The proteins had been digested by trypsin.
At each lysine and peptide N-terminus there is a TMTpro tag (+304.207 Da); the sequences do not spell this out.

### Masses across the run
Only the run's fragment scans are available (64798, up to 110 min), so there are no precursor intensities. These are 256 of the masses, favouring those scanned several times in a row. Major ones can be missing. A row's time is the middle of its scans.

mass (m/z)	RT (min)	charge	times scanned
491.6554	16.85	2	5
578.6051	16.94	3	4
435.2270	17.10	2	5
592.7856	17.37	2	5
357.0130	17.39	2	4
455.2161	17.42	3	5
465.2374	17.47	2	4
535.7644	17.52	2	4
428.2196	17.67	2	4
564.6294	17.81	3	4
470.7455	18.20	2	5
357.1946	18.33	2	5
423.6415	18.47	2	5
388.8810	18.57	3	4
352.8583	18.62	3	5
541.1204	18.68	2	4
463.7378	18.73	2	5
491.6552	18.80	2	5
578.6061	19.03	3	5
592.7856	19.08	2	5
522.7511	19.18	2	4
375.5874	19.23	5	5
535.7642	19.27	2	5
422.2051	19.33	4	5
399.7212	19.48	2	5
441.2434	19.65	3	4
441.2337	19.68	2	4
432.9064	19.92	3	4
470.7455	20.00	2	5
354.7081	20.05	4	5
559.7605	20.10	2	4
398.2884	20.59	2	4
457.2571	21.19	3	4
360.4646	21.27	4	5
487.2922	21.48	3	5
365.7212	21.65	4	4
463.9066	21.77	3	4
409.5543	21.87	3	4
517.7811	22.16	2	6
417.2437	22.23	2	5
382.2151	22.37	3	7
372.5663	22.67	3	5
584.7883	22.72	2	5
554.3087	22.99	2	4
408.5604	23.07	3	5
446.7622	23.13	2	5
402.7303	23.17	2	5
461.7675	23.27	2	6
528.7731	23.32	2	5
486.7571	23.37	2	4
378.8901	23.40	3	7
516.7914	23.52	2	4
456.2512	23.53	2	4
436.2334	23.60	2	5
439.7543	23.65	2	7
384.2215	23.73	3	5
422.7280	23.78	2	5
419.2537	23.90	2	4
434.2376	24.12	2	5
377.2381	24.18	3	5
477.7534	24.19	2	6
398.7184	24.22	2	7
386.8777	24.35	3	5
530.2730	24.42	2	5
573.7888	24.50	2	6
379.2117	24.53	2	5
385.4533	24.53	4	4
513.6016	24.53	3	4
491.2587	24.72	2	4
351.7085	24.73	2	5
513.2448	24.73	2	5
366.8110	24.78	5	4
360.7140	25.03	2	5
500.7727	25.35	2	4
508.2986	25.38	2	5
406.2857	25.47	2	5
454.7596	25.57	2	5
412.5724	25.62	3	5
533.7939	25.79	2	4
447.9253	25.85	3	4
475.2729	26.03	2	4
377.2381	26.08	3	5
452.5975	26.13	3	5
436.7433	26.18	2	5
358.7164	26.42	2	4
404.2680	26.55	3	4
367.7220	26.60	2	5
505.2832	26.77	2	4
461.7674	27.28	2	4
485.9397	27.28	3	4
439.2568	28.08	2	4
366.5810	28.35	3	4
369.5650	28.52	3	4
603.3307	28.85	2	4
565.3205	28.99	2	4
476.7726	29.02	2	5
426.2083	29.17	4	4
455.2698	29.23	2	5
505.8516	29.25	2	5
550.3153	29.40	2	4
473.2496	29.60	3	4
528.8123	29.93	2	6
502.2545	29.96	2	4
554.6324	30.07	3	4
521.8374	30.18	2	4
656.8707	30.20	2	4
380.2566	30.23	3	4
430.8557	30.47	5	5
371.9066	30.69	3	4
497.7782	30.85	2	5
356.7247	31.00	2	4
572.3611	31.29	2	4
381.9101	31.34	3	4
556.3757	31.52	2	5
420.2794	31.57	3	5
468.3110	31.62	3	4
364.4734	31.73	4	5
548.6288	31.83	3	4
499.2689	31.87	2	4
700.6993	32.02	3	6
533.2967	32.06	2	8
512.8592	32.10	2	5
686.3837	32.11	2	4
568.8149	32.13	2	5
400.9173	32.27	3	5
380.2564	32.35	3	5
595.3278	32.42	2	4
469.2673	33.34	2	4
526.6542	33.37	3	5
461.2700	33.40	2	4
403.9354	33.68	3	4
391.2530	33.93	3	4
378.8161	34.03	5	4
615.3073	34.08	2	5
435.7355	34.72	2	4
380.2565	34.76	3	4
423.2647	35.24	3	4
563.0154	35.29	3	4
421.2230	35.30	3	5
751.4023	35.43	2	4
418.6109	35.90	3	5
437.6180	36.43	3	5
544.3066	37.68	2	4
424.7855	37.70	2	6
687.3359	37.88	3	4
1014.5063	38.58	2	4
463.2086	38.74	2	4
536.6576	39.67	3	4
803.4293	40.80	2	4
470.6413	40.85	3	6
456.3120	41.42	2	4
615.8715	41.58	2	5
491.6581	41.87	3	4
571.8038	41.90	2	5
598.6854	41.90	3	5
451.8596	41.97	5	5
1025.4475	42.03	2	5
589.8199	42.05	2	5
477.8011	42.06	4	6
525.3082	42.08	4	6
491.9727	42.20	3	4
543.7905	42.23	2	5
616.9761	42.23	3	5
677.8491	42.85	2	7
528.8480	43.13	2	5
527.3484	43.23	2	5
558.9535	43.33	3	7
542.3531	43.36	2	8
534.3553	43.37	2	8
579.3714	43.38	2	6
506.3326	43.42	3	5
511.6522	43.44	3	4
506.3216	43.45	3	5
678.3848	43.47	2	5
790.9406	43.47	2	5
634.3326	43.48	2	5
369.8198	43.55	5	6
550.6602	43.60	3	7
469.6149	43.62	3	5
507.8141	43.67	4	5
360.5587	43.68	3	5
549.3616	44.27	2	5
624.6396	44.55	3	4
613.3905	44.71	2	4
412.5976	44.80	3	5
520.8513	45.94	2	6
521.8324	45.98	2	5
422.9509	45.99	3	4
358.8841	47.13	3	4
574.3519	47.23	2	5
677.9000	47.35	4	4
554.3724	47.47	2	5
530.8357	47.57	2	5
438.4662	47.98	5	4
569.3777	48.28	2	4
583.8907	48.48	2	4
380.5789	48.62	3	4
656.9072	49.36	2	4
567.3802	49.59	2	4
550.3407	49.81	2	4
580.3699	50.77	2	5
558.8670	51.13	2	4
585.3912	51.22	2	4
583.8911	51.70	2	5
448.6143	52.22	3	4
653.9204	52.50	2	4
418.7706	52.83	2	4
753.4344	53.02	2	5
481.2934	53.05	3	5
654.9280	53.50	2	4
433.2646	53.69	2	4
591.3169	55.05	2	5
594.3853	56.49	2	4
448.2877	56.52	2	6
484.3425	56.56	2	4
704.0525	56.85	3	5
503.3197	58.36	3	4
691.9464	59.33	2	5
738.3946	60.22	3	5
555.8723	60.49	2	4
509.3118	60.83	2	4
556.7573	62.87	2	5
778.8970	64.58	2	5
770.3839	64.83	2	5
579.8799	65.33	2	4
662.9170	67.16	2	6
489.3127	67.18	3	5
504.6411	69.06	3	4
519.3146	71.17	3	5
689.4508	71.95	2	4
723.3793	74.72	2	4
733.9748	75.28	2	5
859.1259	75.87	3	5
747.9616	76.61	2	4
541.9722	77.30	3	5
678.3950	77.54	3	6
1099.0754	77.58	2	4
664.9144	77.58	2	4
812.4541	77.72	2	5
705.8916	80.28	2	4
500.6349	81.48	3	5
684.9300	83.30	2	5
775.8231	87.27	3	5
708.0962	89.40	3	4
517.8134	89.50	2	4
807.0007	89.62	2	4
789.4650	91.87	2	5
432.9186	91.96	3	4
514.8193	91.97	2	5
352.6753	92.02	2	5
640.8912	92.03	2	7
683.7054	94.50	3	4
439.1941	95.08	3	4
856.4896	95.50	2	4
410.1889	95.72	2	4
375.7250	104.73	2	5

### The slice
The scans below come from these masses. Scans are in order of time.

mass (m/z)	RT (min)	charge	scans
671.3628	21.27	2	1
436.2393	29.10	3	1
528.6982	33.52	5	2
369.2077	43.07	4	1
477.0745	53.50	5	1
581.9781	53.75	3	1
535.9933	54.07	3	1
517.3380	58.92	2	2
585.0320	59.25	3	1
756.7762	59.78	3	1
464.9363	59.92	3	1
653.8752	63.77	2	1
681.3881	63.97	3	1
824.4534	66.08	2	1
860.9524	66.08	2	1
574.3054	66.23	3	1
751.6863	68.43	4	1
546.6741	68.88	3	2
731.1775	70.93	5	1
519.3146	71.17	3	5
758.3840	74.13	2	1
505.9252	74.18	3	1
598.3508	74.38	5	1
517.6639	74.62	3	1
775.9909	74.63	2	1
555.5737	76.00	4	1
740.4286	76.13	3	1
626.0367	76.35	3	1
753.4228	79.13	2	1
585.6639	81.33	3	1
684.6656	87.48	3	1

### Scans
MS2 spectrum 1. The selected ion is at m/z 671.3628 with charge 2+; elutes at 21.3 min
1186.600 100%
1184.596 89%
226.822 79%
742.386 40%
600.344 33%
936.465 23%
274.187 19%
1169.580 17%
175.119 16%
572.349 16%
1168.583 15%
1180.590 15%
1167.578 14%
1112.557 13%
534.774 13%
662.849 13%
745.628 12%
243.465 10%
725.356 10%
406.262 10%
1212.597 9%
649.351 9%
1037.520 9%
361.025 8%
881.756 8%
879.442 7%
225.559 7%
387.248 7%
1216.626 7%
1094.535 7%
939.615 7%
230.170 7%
Peak assignments:
y1: 175.119
y2: 274.187
y6: 742.386
y7: 879.442
y8: 936.465
b1: 406.262
b3: 600.344
b7++: 534.774
y6-NH3: 725.356
a3: 572.349
p-NH3++: 662.849
Top hit: TGHPQNEVR (confidence 99%)

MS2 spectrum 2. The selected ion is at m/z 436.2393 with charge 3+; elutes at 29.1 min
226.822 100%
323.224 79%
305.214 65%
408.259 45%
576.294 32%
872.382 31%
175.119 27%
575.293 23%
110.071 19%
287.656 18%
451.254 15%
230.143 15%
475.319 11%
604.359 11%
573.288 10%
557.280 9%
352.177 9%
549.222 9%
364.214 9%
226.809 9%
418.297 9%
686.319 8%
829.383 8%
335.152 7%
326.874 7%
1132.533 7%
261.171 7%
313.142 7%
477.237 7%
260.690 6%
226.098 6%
Peak assignments:
y1: 175.119
y3++: 230.143
y4++: 287.656
y5++: 352.177
b1: 418.297
b2: 475.319
b3: 604.359
y4-NH3: 557.280
y5-NH3: 686.319
y7-NH3: 872.382
cleaved tag: 305.214
Top hit: LGEEDRQR (confidence 95%)

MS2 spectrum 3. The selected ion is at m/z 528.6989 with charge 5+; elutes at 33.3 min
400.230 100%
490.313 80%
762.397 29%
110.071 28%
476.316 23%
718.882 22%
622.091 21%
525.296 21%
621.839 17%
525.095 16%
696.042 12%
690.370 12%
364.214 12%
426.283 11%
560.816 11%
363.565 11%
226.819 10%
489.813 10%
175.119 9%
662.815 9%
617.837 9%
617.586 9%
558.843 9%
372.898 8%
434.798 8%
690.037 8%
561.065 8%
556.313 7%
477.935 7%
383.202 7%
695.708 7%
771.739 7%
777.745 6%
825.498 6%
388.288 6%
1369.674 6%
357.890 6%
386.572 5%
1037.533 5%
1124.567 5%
Peak assignments:
y1: 175.119
y3: 400.230
y9++: 690.370
y10++: 718.882
y11++: 762.397
b3++: 426.283
b4++: 490.313
b5++: 558.843
b5+++: 372.898
b9+++: 477.935
y3-NH3: 383.202
p-H2O^5: 525.095
p-NH3^5: 525.296
immonium H: 110.071
Top hit: KGGQHSGGNFKNDPQR (confidence 90%)

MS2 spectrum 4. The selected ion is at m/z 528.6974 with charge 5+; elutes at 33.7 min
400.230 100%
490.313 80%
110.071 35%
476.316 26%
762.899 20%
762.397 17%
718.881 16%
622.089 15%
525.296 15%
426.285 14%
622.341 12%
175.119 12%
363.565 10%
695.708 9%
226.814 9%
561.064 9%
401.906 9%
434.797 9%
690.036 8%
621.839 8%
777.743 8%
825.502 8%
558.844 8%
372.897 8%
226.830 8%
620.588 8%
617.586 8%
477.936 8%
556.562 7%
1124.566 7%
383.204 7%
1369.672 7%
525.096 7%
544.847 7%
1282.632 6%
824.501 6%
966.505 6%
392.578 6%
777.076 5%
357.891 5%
Same precursor as scan 3 and at about the same time. The peaks in common include scan 3's b4++, b5++, b5+++, b9+++, y1, y3, y10++ and y11++.
Peak assignments:
y1: 175.119
y3: 400.230
y10++: 718.881
y11++: 762.397
b3++: 426.285
b4++: 490.313
b5++: 558.844
b5+++: 372.897
b6+++: 401.906
b9+++: 477.936
y3-NH3: 383.204
p-H2O^5: 525.096
p-NH3^5: 525.296
immonium H: 110.071
y11++ M+1: 762.899
Top hit: KGGQHSGGNFKNDPQR (confidence 90%)

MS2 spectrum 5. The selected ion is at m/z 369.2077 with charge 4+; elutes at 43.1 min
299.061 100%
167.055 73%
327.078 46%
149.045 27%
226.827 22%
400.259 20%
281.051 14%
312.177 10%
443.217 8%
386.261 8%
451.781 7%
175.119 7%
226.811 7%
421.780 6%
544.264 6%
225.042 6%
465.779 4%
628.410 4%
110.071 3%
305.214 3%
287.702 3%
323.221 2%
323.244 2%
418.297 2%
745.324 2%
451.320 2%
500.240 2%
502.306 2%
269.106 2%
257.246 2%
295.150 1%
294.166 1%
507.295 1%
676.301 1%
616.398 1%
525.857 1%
Peak assignments:
y1: 175.119
y2: 312.177
y3: 443.217
y4: 544.264
b1: 418.297
b2++: 287.702
b3++: 323.221
b5++: 400.259
b6++: 465.779
y2-H2O: 294.166
y2-NH3: 295.150
b3-NH3: 628.410
b7-H2O++: 507.295
immonium H: 110.071
cleaved tag: 305.214
Top hit: LRAPGMTMHR (confidence 99%)

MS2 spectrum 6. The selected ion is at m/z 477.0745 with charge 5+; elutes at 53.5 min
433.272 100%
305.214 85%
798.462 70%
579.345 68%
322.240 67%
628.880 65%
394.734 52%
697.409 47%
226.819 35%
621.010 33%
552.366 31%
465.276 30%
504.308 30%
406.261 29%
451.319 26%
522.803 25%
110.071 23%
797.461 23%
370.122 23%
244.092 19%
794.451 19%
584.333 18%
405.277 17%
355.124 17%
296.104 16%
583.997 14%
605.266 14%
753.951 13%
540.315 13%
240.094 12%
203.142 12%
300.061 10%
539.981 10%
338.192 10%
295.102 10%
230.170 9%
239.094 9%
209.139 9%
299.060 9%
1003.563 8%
Peak assignments:
y1: 451.319
y2+++: 203.142
y5++: 522.803
y6++: 579.345
y7++: 628.880
y8++: 697.409
y8+++: 465.276
y9++: 753.951
y11+++: 583.997
b1: 433.272
b2: 504.308
a1: 405.277
p+++: 794.451
internal QD: 244.092
immonium H: 110.071
cleaved tag: 305.214
y11+++ M+1: 584.333
Top hit: QAQDQLHVLWNHRK (confidence 99%)

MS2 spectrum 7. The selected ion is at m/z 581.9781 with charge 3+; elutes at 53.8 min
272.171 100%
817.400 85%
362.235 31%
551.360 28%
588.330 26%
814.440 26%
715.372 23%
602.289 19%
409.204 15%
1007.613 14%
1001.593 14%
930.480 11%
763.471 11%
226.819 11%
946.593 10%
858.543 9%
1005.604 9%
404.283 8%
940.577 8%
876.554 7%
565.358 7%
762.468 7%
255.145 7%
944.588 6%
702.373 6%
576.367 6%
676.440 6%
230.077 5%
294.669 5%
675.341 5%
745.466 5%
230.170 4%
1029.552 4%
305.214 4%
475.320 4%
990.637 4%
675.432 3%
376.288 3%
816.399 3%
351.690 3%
Peak assignments:
y2: 272.171
y5: 602.289
y6: 715.372
y7: 814.440
b1: 362.235
b3: 588.330
b4: 702.373
b5: 817.400
b6: 930.480
b7: 1029.552
y2-NH3: 255.145
internal ND: 230.077
cleaved tag: 305.214
Top hit: GPENDIVLSQDPR (confidence 99%)

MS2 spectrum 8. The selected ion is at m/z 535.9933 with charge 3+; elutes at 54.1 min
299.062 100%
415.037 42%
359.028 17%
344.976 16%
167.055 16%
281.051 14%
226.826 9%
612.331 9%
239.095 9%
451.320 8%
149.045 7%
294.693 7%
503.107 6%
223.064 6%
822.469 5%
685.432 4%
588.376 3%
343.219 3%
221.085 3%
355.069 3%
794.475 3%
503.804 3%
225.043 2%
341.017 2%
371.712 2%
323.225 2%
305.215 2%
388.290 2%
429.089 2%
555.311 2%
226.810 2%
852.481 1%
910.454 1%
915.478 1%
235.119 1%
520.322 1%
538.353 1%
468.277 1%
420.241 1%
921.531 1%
Peak assignments:
y1: 451.320
y2: 588.376
y2++: 294.693
y3: 685.432
y3++: 343.219
b1: 468.277
b2: 555.311
b3: 612.331
b5: 822.469
b6: 921.531
a5: 794.475
cleaved tag: 305.215
Top hit: YSGPIVPHK (confidence 90%)

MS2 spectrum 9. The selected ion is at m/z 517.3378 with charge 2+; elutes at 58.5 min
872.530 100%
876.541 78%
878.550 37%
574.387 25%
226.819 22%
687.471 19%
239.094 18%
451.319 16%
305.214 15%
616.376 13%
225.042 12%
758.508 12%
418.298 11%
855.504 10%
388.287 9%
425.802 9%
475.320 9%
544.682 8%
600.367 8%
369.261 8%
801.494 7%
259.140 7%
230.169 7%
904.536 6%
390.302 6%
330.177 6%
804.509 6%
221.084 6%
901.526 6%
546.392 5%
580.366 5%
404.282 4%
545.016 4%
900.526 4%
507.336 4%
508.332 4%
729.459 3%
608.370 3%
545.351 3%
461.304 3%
Peak assignments:
y6: 616.376
b1: 418.298
b2: 475.320
b3: 574.387
b4: 687.471
b5: 758.508
y2-NH3: 259.140
y3-NH3: 330.177
a1: 390.302
a3: 546.392
p-H2O++: 508.332
cleaved tag: 305.214
Top hit: IGVLATR (confidence 99%)

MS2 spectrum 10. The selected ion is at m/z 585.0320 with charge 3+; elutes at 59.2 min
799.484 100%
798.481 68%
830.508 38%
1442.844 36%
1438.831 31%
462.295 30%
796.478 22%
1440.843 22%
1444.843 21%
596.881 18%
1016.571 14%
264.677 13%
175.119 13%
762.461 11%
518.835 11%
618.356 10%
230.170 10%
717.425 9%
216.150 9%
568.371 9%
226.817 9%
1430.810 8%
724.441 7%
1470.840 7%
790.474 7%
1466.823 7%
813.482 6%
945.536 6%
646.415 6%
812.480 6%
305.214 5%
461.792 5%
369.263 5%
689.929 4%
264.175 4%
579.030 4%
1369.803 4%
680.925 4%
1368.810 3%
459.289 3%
Peak assignments:
y1: 175.119
y6: 618.356
y7: 717.425
y8: 830.508
y9: 945.536
y10: 1016.571
b1++: 369.263
b3++: 462.295
b4++: 518.835
b5++: 568.371
b6++: 596.881
b7++: 646.415
b8++: 689.929
y8-NH3: 813.482
b8-H2O++: 680.925
b9-H2O++: 724.441
p-H2O+++: 579.030
cleaved tag: 305.214
Top hit: KADIVGVSSLR (confidence 99%)

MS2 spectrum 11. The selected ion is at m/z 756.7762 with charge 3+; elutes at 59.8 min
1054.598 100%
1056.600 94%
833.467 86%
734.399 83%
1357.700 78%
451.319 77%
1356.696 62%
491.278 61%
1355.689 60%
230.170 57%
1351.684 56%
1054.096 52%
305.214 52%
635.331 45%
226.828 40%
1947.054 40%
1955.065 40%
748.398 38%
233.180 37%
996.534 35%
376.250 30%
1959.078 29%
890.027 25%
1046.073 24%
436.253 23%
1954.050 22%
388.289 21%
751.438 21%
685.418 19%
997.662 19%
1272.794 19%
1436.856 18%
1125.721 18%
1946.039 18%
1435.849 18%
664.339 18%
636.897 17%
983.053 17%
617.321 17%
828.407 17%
Peak assignments:
y1: 451.319
y3: 997.662
y4: 1125.721
y5: 1272.794
y5++: 636.897
y6: 1435.849
b1: 376.250
b2: 491.278
b4: 635.331
b5: 734.399
b6: 833.467
b7: 996.534
b4-H2O: 617.321
cleaved tag: 305.214
y6 M+1: 1436.856
Top hit: ADGSVVYFQNKK (confidence 99%)

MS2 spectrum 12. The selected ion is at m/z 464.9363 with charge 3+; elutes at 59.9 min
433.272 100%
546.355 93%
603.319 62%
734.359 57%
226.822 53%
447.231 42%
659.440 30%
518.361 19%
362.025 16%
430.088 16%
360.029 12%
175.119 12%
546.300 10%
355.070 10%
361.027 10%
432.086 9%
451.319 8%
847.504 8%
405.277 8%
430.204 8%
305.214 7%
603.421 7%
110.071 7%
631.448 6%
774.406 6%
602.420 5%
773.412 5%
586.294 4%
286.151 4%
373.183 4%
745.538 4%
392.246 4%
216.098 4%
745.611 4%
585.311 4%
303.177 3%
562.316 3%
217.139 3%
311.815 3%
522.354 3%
Peak assignments:
y1: 175.119
y2: 303.177
y4: 447.231
y5: 546.300
y6: 603.319
y7: 734.359
b1: 433.272
b2: 546.355
b3: 659.440
b5: 847.504
y2-NH3: 286.151
y3-NH3: 373.183
y4-NH3: 430.204
y6-H2O: 585.311
y6-NH3: 586.294
a1: 405.277
a2: 518.361
a3: 631.448
internal SQ: 216.098
cleaved tag: 305.214
Top hit: QILMGVGSQR (confidence 99%)

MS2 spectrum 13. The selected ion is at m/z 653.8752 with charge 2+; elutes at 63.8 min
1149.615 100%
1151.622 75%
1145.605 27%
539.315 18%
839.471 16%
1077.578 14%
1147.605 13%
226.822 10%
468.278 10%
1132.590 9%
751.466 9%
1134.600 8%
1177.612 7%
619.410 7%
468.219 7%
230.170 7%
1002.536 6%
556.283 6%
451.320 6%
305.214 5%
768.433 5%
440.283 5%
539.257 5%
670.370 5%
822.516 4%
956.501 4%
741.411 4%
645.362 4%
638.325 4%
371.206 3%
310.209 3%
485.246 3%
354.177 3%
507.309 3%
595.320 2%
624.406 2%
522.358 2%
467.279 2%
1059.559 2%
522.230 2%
Peak assignments:
y3: 371.206
y4: 485.246
y5: 556.283
y7: 768.433
y8: 839.471
b1: 468.278
b2: 539.315
b4: 751.466
y3-NH3: 354.177
y4-NH3: 468.219
y5-NH3: 539.257
y6-NH3: 638.325
a1: 440.283
a3: 624.406
p-NH3++: 645.362
cleaved tag: 305.214
Top hit: YAIVAND[-18.0106]VR (confidence 85%)

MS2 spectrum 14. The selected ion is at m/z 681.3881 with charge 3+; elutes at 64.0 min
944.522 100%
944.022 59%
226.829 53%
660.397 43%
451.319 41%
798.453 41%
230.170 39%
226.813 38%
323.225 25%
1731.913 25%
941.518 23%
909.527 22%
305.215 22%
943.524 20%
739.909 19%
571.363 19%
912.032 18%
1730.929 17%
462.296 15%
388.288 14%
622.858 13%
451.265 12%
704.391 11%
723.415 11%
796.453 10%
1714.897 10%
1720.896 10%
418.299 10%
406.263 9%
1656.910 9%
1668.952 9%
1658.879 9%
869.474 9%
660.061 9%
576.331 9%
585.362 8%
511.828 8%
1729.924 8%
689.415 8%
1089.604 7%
Peak assignments:
y3: 451.265
y6: 798.453
b1: 406.263
b5++: 622.858
b6++: 704.391
b7++: 739.909
b8++: 796.453
cleaved tag: 305.215
Top hit: TQYKDYAILYR (confidence 90%)

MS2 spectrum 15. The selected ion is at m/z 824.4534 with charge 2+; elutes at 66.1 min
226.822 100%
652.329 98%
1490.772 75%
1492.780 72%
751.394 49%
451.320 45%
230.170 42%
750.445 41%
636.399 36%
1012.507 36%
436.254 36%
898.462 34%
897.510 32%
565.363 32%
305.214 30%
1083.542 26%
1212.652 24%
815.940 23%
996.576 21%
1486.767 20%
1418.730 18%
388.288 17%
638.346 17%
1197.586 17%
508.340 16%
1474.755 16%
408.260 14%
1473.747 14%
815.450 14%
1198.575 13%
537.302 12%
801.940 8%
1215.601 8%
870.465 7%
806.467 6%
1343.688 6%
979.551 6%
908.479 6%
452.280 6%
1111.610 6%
Peak assignments:
y1: 451.320
y2: 565.363
y3: 636.399
y4: 750.445
y5: 897.510
y6: 996.576
y7: 1111.610
y8: 1212.652
b1: 436.254
b2: 537.302
b3: 652.329
b4: 751.394
b5: 898.462
b6: 1012.507
b7: 1083.542
b8: 1197.586
y6-NH3: 979.551
a1: 408.260
a5: 870.465
p-H2O++: 815.450
p-NH3++: 815.940
cleaved tag: 305.214
Top hit: MTDVFNANK (confidence 99%)

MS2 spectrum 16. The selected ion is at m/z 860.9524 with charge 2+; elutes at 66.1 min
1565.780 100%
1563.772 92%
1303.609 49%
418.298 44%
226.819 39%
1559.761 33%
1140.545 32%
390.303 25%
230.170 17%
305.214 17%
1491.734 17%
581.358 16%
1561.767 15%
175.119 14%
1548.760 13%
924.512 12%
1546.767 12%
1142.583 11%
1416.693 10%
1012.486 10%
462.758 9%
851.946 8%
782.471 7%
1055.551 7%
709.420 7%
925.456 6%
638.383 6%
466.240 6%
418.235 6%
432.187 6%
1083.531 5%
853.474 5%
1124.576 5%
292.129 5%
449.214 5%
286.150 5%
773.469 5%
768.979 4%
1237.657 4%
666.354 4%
Peak assignments:
y1: 175.119
y3: 466.240
y5: 666.354
y8: 925.456
y9: 1012.486
y10: 1083.531
y11: 1140.545
y12: 1303.609
b1: 418.298
b2: 581.358
b3: 638.383
b4: 709.420
b6: 853.474
b7: 924.512
b8: 1055.551
b9: 1142.583
y2-NH3: 286.150
y3-NH3: 449.214
b9-H2O: 1124.576
b10-H2O: 1237.657
a1: 390.303
p-H2O++: 851.946
internal YQ: 292.129
cleaved tag: 305.214
Top hit: LYGASGAMSIYQR (confidence 99%)

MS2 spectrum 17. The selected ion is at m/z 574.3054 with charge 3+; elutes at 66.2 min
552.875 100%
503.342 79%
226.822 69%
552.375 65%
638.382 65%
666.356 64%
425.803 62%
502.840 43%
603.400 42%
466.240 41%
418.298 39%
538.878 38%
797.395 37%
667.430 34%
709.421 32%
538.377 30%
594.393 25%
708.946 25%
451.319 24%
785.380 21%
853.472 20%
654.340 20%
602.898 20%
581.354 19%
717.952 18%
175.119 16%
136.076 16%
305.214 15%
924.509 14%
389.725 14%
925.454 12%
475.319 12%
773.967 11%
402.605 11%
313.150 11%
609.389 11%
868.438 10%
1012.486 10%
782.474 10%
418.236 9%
The same neutral mass as scan 16, at another charge and at about the same time. Recurring here: that scan's b4, b6, b7, y1, y3, y5, y8 and y9.
Peak assignments:
y1: 175.119
y3: 466.240
y5: 666.356
y6: 797.395
y7: 868.438
y8: 925.454
y9: 1012.486
b1: 418.298
b3: 638.382
b4: 709.421
b6: 853.472
b7: 924.509
immonium Y: 136.076
cleaved tag: 305.214
Top hit: LYGASGAMSIYQR (confidence 99%)

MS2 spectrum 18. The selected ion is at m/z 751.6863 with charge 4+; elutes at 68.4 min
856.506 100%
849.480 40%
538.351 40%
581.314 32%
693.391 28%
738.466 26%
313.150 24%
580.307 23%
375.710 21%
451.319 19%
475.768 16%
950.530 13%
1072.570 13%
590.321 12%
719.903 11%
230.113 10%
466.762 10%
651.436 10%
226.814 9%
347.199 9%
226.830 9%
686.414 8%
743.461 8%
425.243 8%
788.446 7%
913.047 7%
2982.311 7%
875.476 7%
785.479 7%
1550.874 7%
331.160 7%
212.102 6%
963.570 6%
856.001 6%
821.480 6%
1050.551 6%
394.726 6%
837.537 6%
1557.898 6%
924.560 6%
Peak assignments:
y1: 451.319
y2: 538.351
y3: 651.436
y4: 738.466
y5: 837.537
y6: 924.560
y8++: 743.461
y10++: 856.506
y11++: 913.047
y12++: 963.570
b3: 580.307
b4: 693.391
b6: 849.480
b7: 950.530
b5-CH4SO: 686.414
b6-CH4SO: 785.479
a6: 821.480
internal TQ-H2O: 212.102
internal TQ: 230.113
internal TQT-H2O: 313.150
internal TQT: 331.160
internal PEKE: 788.446
internal PEKES: 875.476
Top hit: GM[+15.9949]ALGVTQTLPEKESVSLSK (confidence 99%)

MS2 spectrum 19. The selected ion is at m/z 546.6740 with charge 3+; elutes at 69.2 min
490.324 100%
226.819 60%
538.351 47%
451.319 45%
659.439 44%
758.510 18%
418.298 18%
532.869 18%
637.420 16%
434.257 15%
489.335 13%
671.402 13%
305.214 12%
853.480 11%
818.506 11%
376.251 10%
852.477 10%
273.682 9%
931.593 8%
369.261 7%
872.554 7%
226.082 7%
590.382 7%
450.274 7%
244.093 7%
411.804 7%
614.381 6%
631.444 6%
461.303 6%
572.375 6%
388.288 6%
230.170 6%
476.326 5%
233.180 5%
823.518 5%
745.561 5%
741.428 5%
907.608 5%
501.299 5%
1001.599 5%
Peak assignments:
y1: 451.319
y2: 538.351
y3: 637.420
b1: 418.298
b3: 659.439
b4: 758.510
b5: 872.554
b6: 1001.599
a3: 631.444
cleaved tag: 305.214
Top hit: IQLVNEVSK (confidence 99%)

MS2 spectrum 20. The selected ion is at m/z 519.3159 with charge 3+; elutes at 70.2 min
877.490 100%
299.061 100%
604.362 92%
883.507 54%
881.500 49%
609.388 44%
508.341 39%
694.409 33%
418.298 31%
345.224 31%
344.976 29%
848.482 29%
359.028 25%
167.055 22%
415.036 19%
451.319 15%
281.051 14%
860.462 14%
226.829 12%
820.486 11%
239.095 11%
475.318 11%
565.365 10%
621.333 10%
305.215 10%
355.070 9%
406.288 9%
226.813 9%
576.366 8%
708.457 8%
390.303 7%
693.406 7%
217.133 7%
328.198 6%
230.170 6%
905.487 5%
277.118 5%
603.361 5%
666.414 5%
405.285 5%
Peak assignments:
y1: 451.319
y2: 508.341
y3: 609.388
y4: 708.457
b1: 418.298
b2: 475.318
b3: 604.362
b5: 848.482
a1: 390.303
a3: 576.366
a5: 820.486
cleaved tag: 305.215
Top hit: LGEPFVTGK (confidence 99%)

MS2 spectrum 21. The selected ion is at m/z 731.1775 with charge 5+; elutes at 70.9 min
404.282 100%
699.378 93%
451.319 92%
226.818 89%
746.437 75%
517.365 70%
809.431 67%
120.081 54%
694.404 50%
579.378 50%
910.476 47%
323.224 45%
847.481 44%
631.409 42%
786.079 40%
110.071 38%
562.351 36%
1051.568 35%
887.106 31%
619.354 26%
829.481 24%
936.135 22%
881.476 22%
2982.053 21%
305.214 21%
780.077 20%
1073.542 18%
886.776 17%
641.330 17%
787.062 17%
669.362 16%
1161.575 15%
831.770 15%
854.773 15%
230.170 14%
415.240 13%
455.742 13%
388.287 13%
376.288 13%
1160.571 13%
Peak assignments: no assignments
Top hit: not identified

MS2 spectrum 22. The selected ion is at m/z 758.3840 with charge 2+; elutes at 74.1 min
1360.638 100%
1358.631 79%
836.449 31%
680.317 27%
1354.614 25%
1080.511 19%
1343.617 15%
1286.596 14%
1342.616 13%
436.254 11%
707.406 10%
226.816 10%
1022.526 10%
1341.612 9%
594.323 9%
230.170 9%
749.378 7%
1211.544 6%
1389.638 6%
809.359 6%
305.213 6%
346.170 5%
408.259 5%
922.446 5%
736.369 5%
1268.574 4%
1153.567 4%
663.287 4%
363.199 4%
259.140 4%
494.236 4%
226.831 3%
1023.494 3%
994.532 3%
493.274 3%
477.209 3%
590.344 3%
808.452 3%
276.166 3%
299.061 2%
Peak assignments:
y2: 276.166
y3: 363.199
y4: 494.236
y5: 680.317
y6: 809.359
y7: 922.446
y8: 1023.494
y9: 1080.511
b1: 436.254
b2: 493.274
b3: 594.323
b4: 707.406
b5: 836.449
b6: 1022.526
b7: 1153.567
y2-NH3: 259.140
y3-NH3: 346.170
y4-NH3: 477.209
y5-NH3: 663.287
a1: 408.259
a5: 808.452
a6: 994.532
p-H2O++: 749.378
cleaved tag: 305.213
Top hit: MGTIEWMSTR (confidence 99%)

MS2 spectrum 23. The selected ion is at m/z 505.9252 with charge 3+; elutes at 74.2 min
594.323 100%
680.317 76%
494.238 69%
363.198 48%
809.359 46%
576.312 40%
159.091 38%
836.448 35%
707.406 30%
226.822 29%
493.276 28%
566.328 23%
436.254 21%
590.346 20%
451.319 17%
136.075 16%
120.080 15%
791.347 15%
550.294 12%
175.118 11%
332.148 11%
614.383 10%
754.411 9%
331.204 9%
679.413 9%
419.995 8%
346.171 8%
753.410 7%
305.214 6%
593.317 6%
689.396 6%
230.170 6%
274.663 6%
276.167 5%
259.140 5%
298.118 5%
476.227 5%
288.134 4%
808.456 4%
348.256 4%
The same neutral mass as scan 22, in a different charge state and at about the same time. The peaks in common include that scan's b3, b4, b5, y2, y3, y4, y5 and y6.
Peak assignments:
y1: 175.118
y2: 276.167
y3: 363.198
y4: 494.238
y5: 680.317
y6: 809.359
b1: 436.254
b2: 493.276
b3: 594.323
b4: 707.406
b5: 836.448
y2-NH3: 259.140
y3-NH3: 346.171
y4-H2O: 476.227
y5-NH3++: 332.148
y6-H2O: 791.347
b3-H2O: 576.312
b4-H2O: 689.396
a3: 566.328
a4: 679.413
a5: 808.456
immonium W: 159.091
cleaved tag: 305.214
Top hit: MGTIEWMSTR (confidence 99%)

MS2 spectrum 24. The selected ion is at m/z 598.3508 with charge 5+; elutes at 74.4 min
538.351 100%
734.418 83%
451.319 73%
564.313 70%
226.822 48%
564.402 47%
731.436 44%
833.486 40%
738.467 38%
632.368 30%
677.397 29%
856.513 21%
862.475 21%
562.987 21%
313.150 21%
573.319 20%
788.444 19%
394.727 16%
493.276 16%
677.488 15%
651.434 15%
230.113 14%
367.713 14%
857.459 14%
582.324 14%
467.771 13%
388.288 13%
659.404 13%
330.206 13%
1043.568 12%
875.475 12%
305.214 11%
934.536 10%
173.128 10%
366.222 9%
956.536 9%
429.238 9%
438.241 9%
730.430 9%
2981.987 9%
Compared with scan 18, this peptide measures about 16.00 Da lighter. Recurring here: scan 18's y1, y2, y3, y4 and y10++. Shifted by that mass: scan 18's b3 to 564.313, b4 to 677.397, b6 to 833.486, b7 to 934.536.
Peak assignments:
y1: 451.319
y2: 538.351
y3: 651.434
y4: 738.467
y10++: 856.513
b2: 493.276
b3: 564.313
b4: 677.397
b5: 734.418
b6: 833.486
b7: 934.536
internal TQ: 230.113
internal PEK: 659.404
internal PEKE: 788.444
internal PEKES: 875.475
cleaved tag: 305.214
Top hit: GMALGVTQTLPEKESVSLSK (confidence 99%)
Apparently also in the isolation window: AGAAGVMQQIIK, 3+, precursor 599.03. Ions: y2 564.402, b5 632.368, y3 677.488, b6 731.436, b7 862.475

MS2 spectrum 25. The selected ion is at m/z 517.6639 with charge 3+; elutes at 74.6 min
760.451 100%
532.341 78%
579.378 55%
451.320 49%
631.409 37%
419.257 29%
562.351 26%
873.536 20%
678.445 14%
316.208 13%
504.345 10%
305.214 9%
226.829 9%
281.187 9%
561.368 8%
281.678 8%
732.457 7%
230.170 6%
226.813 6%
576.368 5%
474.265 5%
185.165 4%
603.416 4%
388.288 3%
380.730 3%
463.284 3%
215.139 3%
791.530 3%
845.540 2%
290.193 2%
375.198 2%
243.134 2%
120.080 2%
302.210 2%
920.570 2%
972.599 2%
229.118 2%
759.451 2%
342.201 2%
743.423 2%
Peak assignments:
y1: 451.320
y2: 579.378
y2++: 290.193
y3: 678.445
y4: 791.530
y5: 920.570
b1: 419.257
b2: 532.341
b3: 631.409
b4: 760.451
b5: 873.536
b6: 972.599
y2-H2O: 561.368
y2-NH3: 562.351
y2-NH3++: 281.678
b4-NH3: 743.423
a2: 504.345
a3: 603.416
a4: 732.457
a5: 845.540
internal EL-CO: 215.139
internal VE: 229.118
internal EL: 243.134
internal LVE: 342.201
cleaved tag: 305.214
Top hit: NLVELVQK (confidence 99%)

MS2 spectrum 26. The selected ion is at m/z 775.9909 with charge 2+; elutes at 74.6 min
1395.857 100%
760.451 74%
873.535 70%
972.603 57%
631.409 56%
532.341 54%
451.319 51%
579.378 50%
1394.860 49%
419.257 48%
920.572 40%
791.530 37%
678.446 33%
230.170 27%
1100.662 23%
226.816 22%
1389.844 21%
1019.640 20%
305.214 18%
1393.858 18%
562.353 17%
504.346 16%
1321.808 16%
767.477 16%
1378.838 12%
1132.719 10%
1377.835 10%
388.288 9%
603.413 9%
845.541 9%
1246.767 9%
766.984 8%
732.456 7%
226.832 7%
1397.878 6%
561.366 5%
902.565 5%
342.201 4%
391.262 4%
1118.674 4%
The same neutral mass as scan 25, in a different charge state and at about the same time. Shared peaks include scan 25's b4, b5, b6, y1, y2, y3, y4 and y5.
Peak assignments:
y1: 451.319
y2: 579.378
y3: 678.446
y4: 791.530
y5: 920.572
y6: 1019.640
y7: 1132.719
b1: 419.257
b2: 532.341
b3: 631.409
b4: 760.451
b5: 873.535
b6: 972.603
b7: 1100.662
y2-H2O: 561.366
y2-NH3: 562.353
y5-H2O: 902.565
a1: 391.262
a2: 504.346
a3: 603.413
a4: 732.456
a5: 845.541
p-H2O++: 766.984
p-NH3++: 767.477
internal LVE: 342.201
cleaved tag: 305.214
Top hit: NLVELVQK (confidence 99%)

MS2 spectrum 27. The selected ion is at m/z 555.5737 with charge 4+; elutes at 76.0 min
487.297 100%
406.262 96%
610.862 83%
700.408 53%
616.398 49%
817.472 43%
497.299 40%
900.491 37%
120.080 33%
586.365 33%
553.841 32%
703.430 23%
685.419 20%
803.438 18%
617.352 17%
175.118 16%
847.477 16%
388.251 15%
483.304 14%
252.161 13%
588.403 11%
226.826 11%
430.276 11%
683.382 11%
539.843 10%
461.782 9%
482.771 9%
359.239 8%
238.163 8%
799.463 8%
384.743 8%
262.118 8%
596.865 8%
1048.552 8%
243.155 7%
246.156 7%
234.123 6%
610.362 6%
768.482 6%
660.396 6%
Peak assignments:
y1: 175.118
y6: 803.438
y7: 900.491
b4: 768.482
b4++: 384.743
b6++: 461.782
b7++: 497.299
b8++: 553.841
b9++: 610.862
b10++: 660.396
b11-NH3++: 700.408
Top hit: RGHIPGALNVPWTELVR (confidence 99%)

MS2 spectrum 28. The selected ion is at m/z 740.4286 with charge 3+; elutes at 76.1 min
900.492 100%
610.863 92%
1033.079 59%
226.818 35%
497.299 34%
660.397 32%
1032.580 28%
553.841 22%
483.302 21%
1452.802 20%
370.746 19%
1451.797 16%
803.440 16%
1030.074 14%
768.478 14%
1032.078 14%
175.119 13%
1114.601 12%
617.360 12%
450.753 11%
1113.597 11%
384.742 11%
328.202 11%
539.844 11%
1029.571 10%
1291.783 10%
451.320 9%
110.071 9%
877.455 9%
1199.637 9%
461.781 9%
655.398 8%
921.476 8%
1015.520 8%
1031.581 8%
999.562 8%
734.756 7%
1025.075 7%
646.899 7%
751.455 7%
The same neutral mass as scan 27, at another charge and at about the same time. The peaks in common include that scan's b6++, b7++, b8++, b9++, b10++, y1, y6 and y7.
Peak assignments:
y1: 175.119
y5: 617.360
y6: 803.440
y7: 900.492
y7++: 450.753
y8: 999.562
y9: 1113.597
y13: 1451.797
b3: 655.398
b3++: 328.202
b4: 768.478
b4++: 384.742
b6++: 461.781
b7++: 497.299
b8++: 553.841
b9++: 610.863
b10++: 660.397
b4-NH3: 751.455
p-NH3+++: 734.756
immonium H: 110.071
y9 M+1: 1114.601
y13 M+1: 1452.802
Top hit: RGHIPGALNVPWTELVR (confidence 99%)

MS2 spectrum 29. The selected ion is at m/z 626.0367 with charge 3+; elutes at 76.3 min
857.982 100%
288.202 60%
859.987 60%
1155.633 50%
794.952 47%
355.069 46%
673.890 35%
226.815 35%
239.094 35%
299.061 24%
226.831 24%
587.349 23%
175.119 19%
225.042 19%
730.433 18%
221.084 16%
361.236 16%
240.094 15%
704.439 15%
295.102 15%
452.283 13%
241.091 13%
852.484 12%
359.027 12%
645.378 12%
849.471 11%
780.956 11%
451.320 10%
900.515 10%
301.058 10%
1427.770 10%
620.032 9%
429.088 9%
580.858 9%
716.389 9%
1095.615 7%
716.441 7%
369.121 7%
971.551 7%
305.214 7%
Peak assignments:
y1: 175.119
y2: 288.202
y5: 587.349
y6: 716.389
y8: 900.515
y9: 971.551
y11: 1155.633
b1: 452.283
b3++: 361.236
b8++: 580.858
b9++: 645.378
b10++: 673.890
b11++: 730.433
b12++: 794.952
b3-NH3: 704.439
p-H2O+++: 620.032
cleaved tag: 305.214
Top hit: FLRPSAAIEGIEIR (confidence 99%)

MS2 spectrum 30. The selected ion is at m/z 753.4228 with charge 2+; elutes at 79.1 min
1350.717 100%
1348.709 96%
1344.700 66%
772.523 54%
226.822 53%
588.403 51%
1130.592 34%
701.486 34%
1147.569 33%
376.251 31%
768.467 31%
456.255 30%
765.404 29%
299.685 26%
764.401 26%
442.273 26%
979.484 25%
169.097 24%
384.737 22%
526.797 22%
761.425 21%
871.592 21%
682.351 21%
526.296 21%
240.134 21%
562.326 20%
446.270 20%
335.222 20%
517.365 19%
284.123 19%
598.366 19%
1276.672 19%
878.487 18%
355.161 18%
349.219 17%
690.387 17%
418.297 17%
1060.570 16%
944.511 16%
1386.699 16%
Peak assignments:
y4: 446.270
y9: 944.511
y10: 1130.592
b1: 376.251
b2: 562.326
b3: 690.387
b4: 761.425
b7: 1060.570
Top hit: AWQALGEITGR (confidence 90%)
Apparently also in the isolation window: LVALAVPAAPAPEAPEPPSR, 3+, precursor 753.10. Ions: y4 456.255, b2 517.365, b3 588.403, y6 682.351, b4 701.486, b5 772.523, b6 871.592, y9 979.484, y11 1147.569, y14 1386.699

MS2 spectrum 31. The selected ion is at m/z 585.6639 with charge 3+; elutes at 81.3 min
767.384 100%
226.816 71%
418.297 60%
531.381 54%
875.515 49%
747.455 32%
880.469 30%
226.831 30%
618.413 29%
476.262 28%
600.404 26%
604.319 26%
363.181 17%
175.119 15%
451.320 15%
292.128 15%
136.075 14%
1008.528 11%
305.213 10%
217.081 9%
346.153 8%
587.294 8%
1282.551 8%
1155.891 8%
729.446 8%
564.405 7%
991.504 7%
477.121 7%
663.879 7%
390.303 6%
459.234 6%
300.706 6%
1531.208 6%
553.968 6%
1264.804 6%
Peak assignments:
y1: 175.119
y3: 363.181
y4: 476.262
y5: 604.319
y6: 767.384
y7: 880.469
y8: 1008.528
b1: 418.297
b2: 531.381
b3: 618.413
b4: 747.455
b5: 875.515
y3-NH3: 346.153
y4-NH3: 459.234
y5-NH3: 587.294
y8-NH3: 991.504
b3-H2O: 600.404
b4-H2O: 729.446
a1: 390.303
internal SE: 217.081
internal YQ: 292.128
immonium Y: 136.075
cleaved tag: 305.213
Top hit: LISEQIYQIGMR (confidence 99%)

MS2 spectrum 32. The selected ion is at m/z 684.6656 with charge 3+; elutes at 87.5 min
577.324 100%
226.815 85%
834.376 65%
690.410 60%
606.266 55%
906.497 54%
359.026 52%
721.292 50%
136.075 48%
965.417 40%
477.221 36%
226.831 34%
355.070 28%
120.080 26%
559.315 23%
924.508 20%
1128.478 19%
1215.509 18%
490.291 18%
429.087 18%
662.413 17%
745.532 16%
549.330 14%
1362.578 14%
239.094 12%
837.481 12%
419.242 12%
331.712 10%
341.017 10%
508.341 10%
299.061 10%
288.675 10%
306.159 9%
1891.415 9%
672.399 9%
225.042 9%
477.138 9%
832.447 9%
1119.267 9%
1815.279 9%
Peak assignments:
y2: 306.159
y4: 477.221
y5: 606.266
y6: 721.292
y7: 834.376
y8: 965.417
y9: 1128.478
y10: 1215.509
y11: 1362.578
b2: 490.291
b3: 577.324
b4: 690.410
b5: 837.481
b6: 924.508
b3-H2O: 559.315
b4-H2O: 672.399
b6-H2O: 906.497
a3: 549.330
a4: 662.413
immonium F: 120.080
immonium Y: 136.075
Top hit: ANSIFSYMLDEGNMR (confidence 99%)

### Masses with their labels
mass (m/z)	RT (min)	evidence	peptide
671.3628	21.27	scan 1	TGHPQNEVR
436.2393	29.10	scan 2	LGEEDRQR
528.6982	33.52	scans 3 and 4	KGGQHSGGNFKNDPQR
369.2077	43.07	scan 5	LRAPGMTMHR
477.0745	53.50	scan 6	QAQDQLHVLWNHRK
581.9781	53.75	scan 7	GPENDIVLSQDPR
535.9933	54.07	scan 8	YSGPIVPHK
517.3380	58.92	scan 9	IGVLATR
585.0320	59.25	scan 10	KADIVGVSSLR
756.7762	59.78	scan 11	ADGSVVYFQNKK
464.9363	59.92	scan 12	QILMGVGSQR
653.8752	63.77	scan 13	YAIVAND[-18.0106]VR
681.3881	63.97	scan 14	TQYKDYAILYR
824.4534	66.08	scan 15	MTDVFNANK
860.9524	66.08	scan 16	LYGASGAMSIYQR
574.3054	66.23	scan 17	LYGASGAMSIYQR
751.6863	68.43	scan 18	GM[+15.9949]ALGVTQTLPEKESVSLSK
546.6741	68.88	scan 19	IQLVNEVSK
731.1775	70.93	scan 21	unassigned
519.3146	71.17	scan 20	LGEPFVTGK
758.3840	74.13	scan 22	MGTIEWMSTR
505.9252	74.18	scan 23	MGTIEWMSTR
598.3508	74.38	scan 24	GMALGVTQTLPEKESVSLSK
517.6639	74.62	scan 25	NLVELVQK
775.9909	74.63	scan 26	NLVELVQK
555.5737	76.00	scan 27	RGHIPGALNVPWTELVR
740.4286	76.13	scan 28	RGHIPGALNVPWTELVR
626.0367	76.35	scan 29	FLRPSAAIEGIEIR
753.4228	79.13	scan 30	AWQALGEITGR
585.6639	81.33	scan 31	LISEQIYQIGMR
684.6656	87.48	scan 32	ANSIFSYMLDEGNMR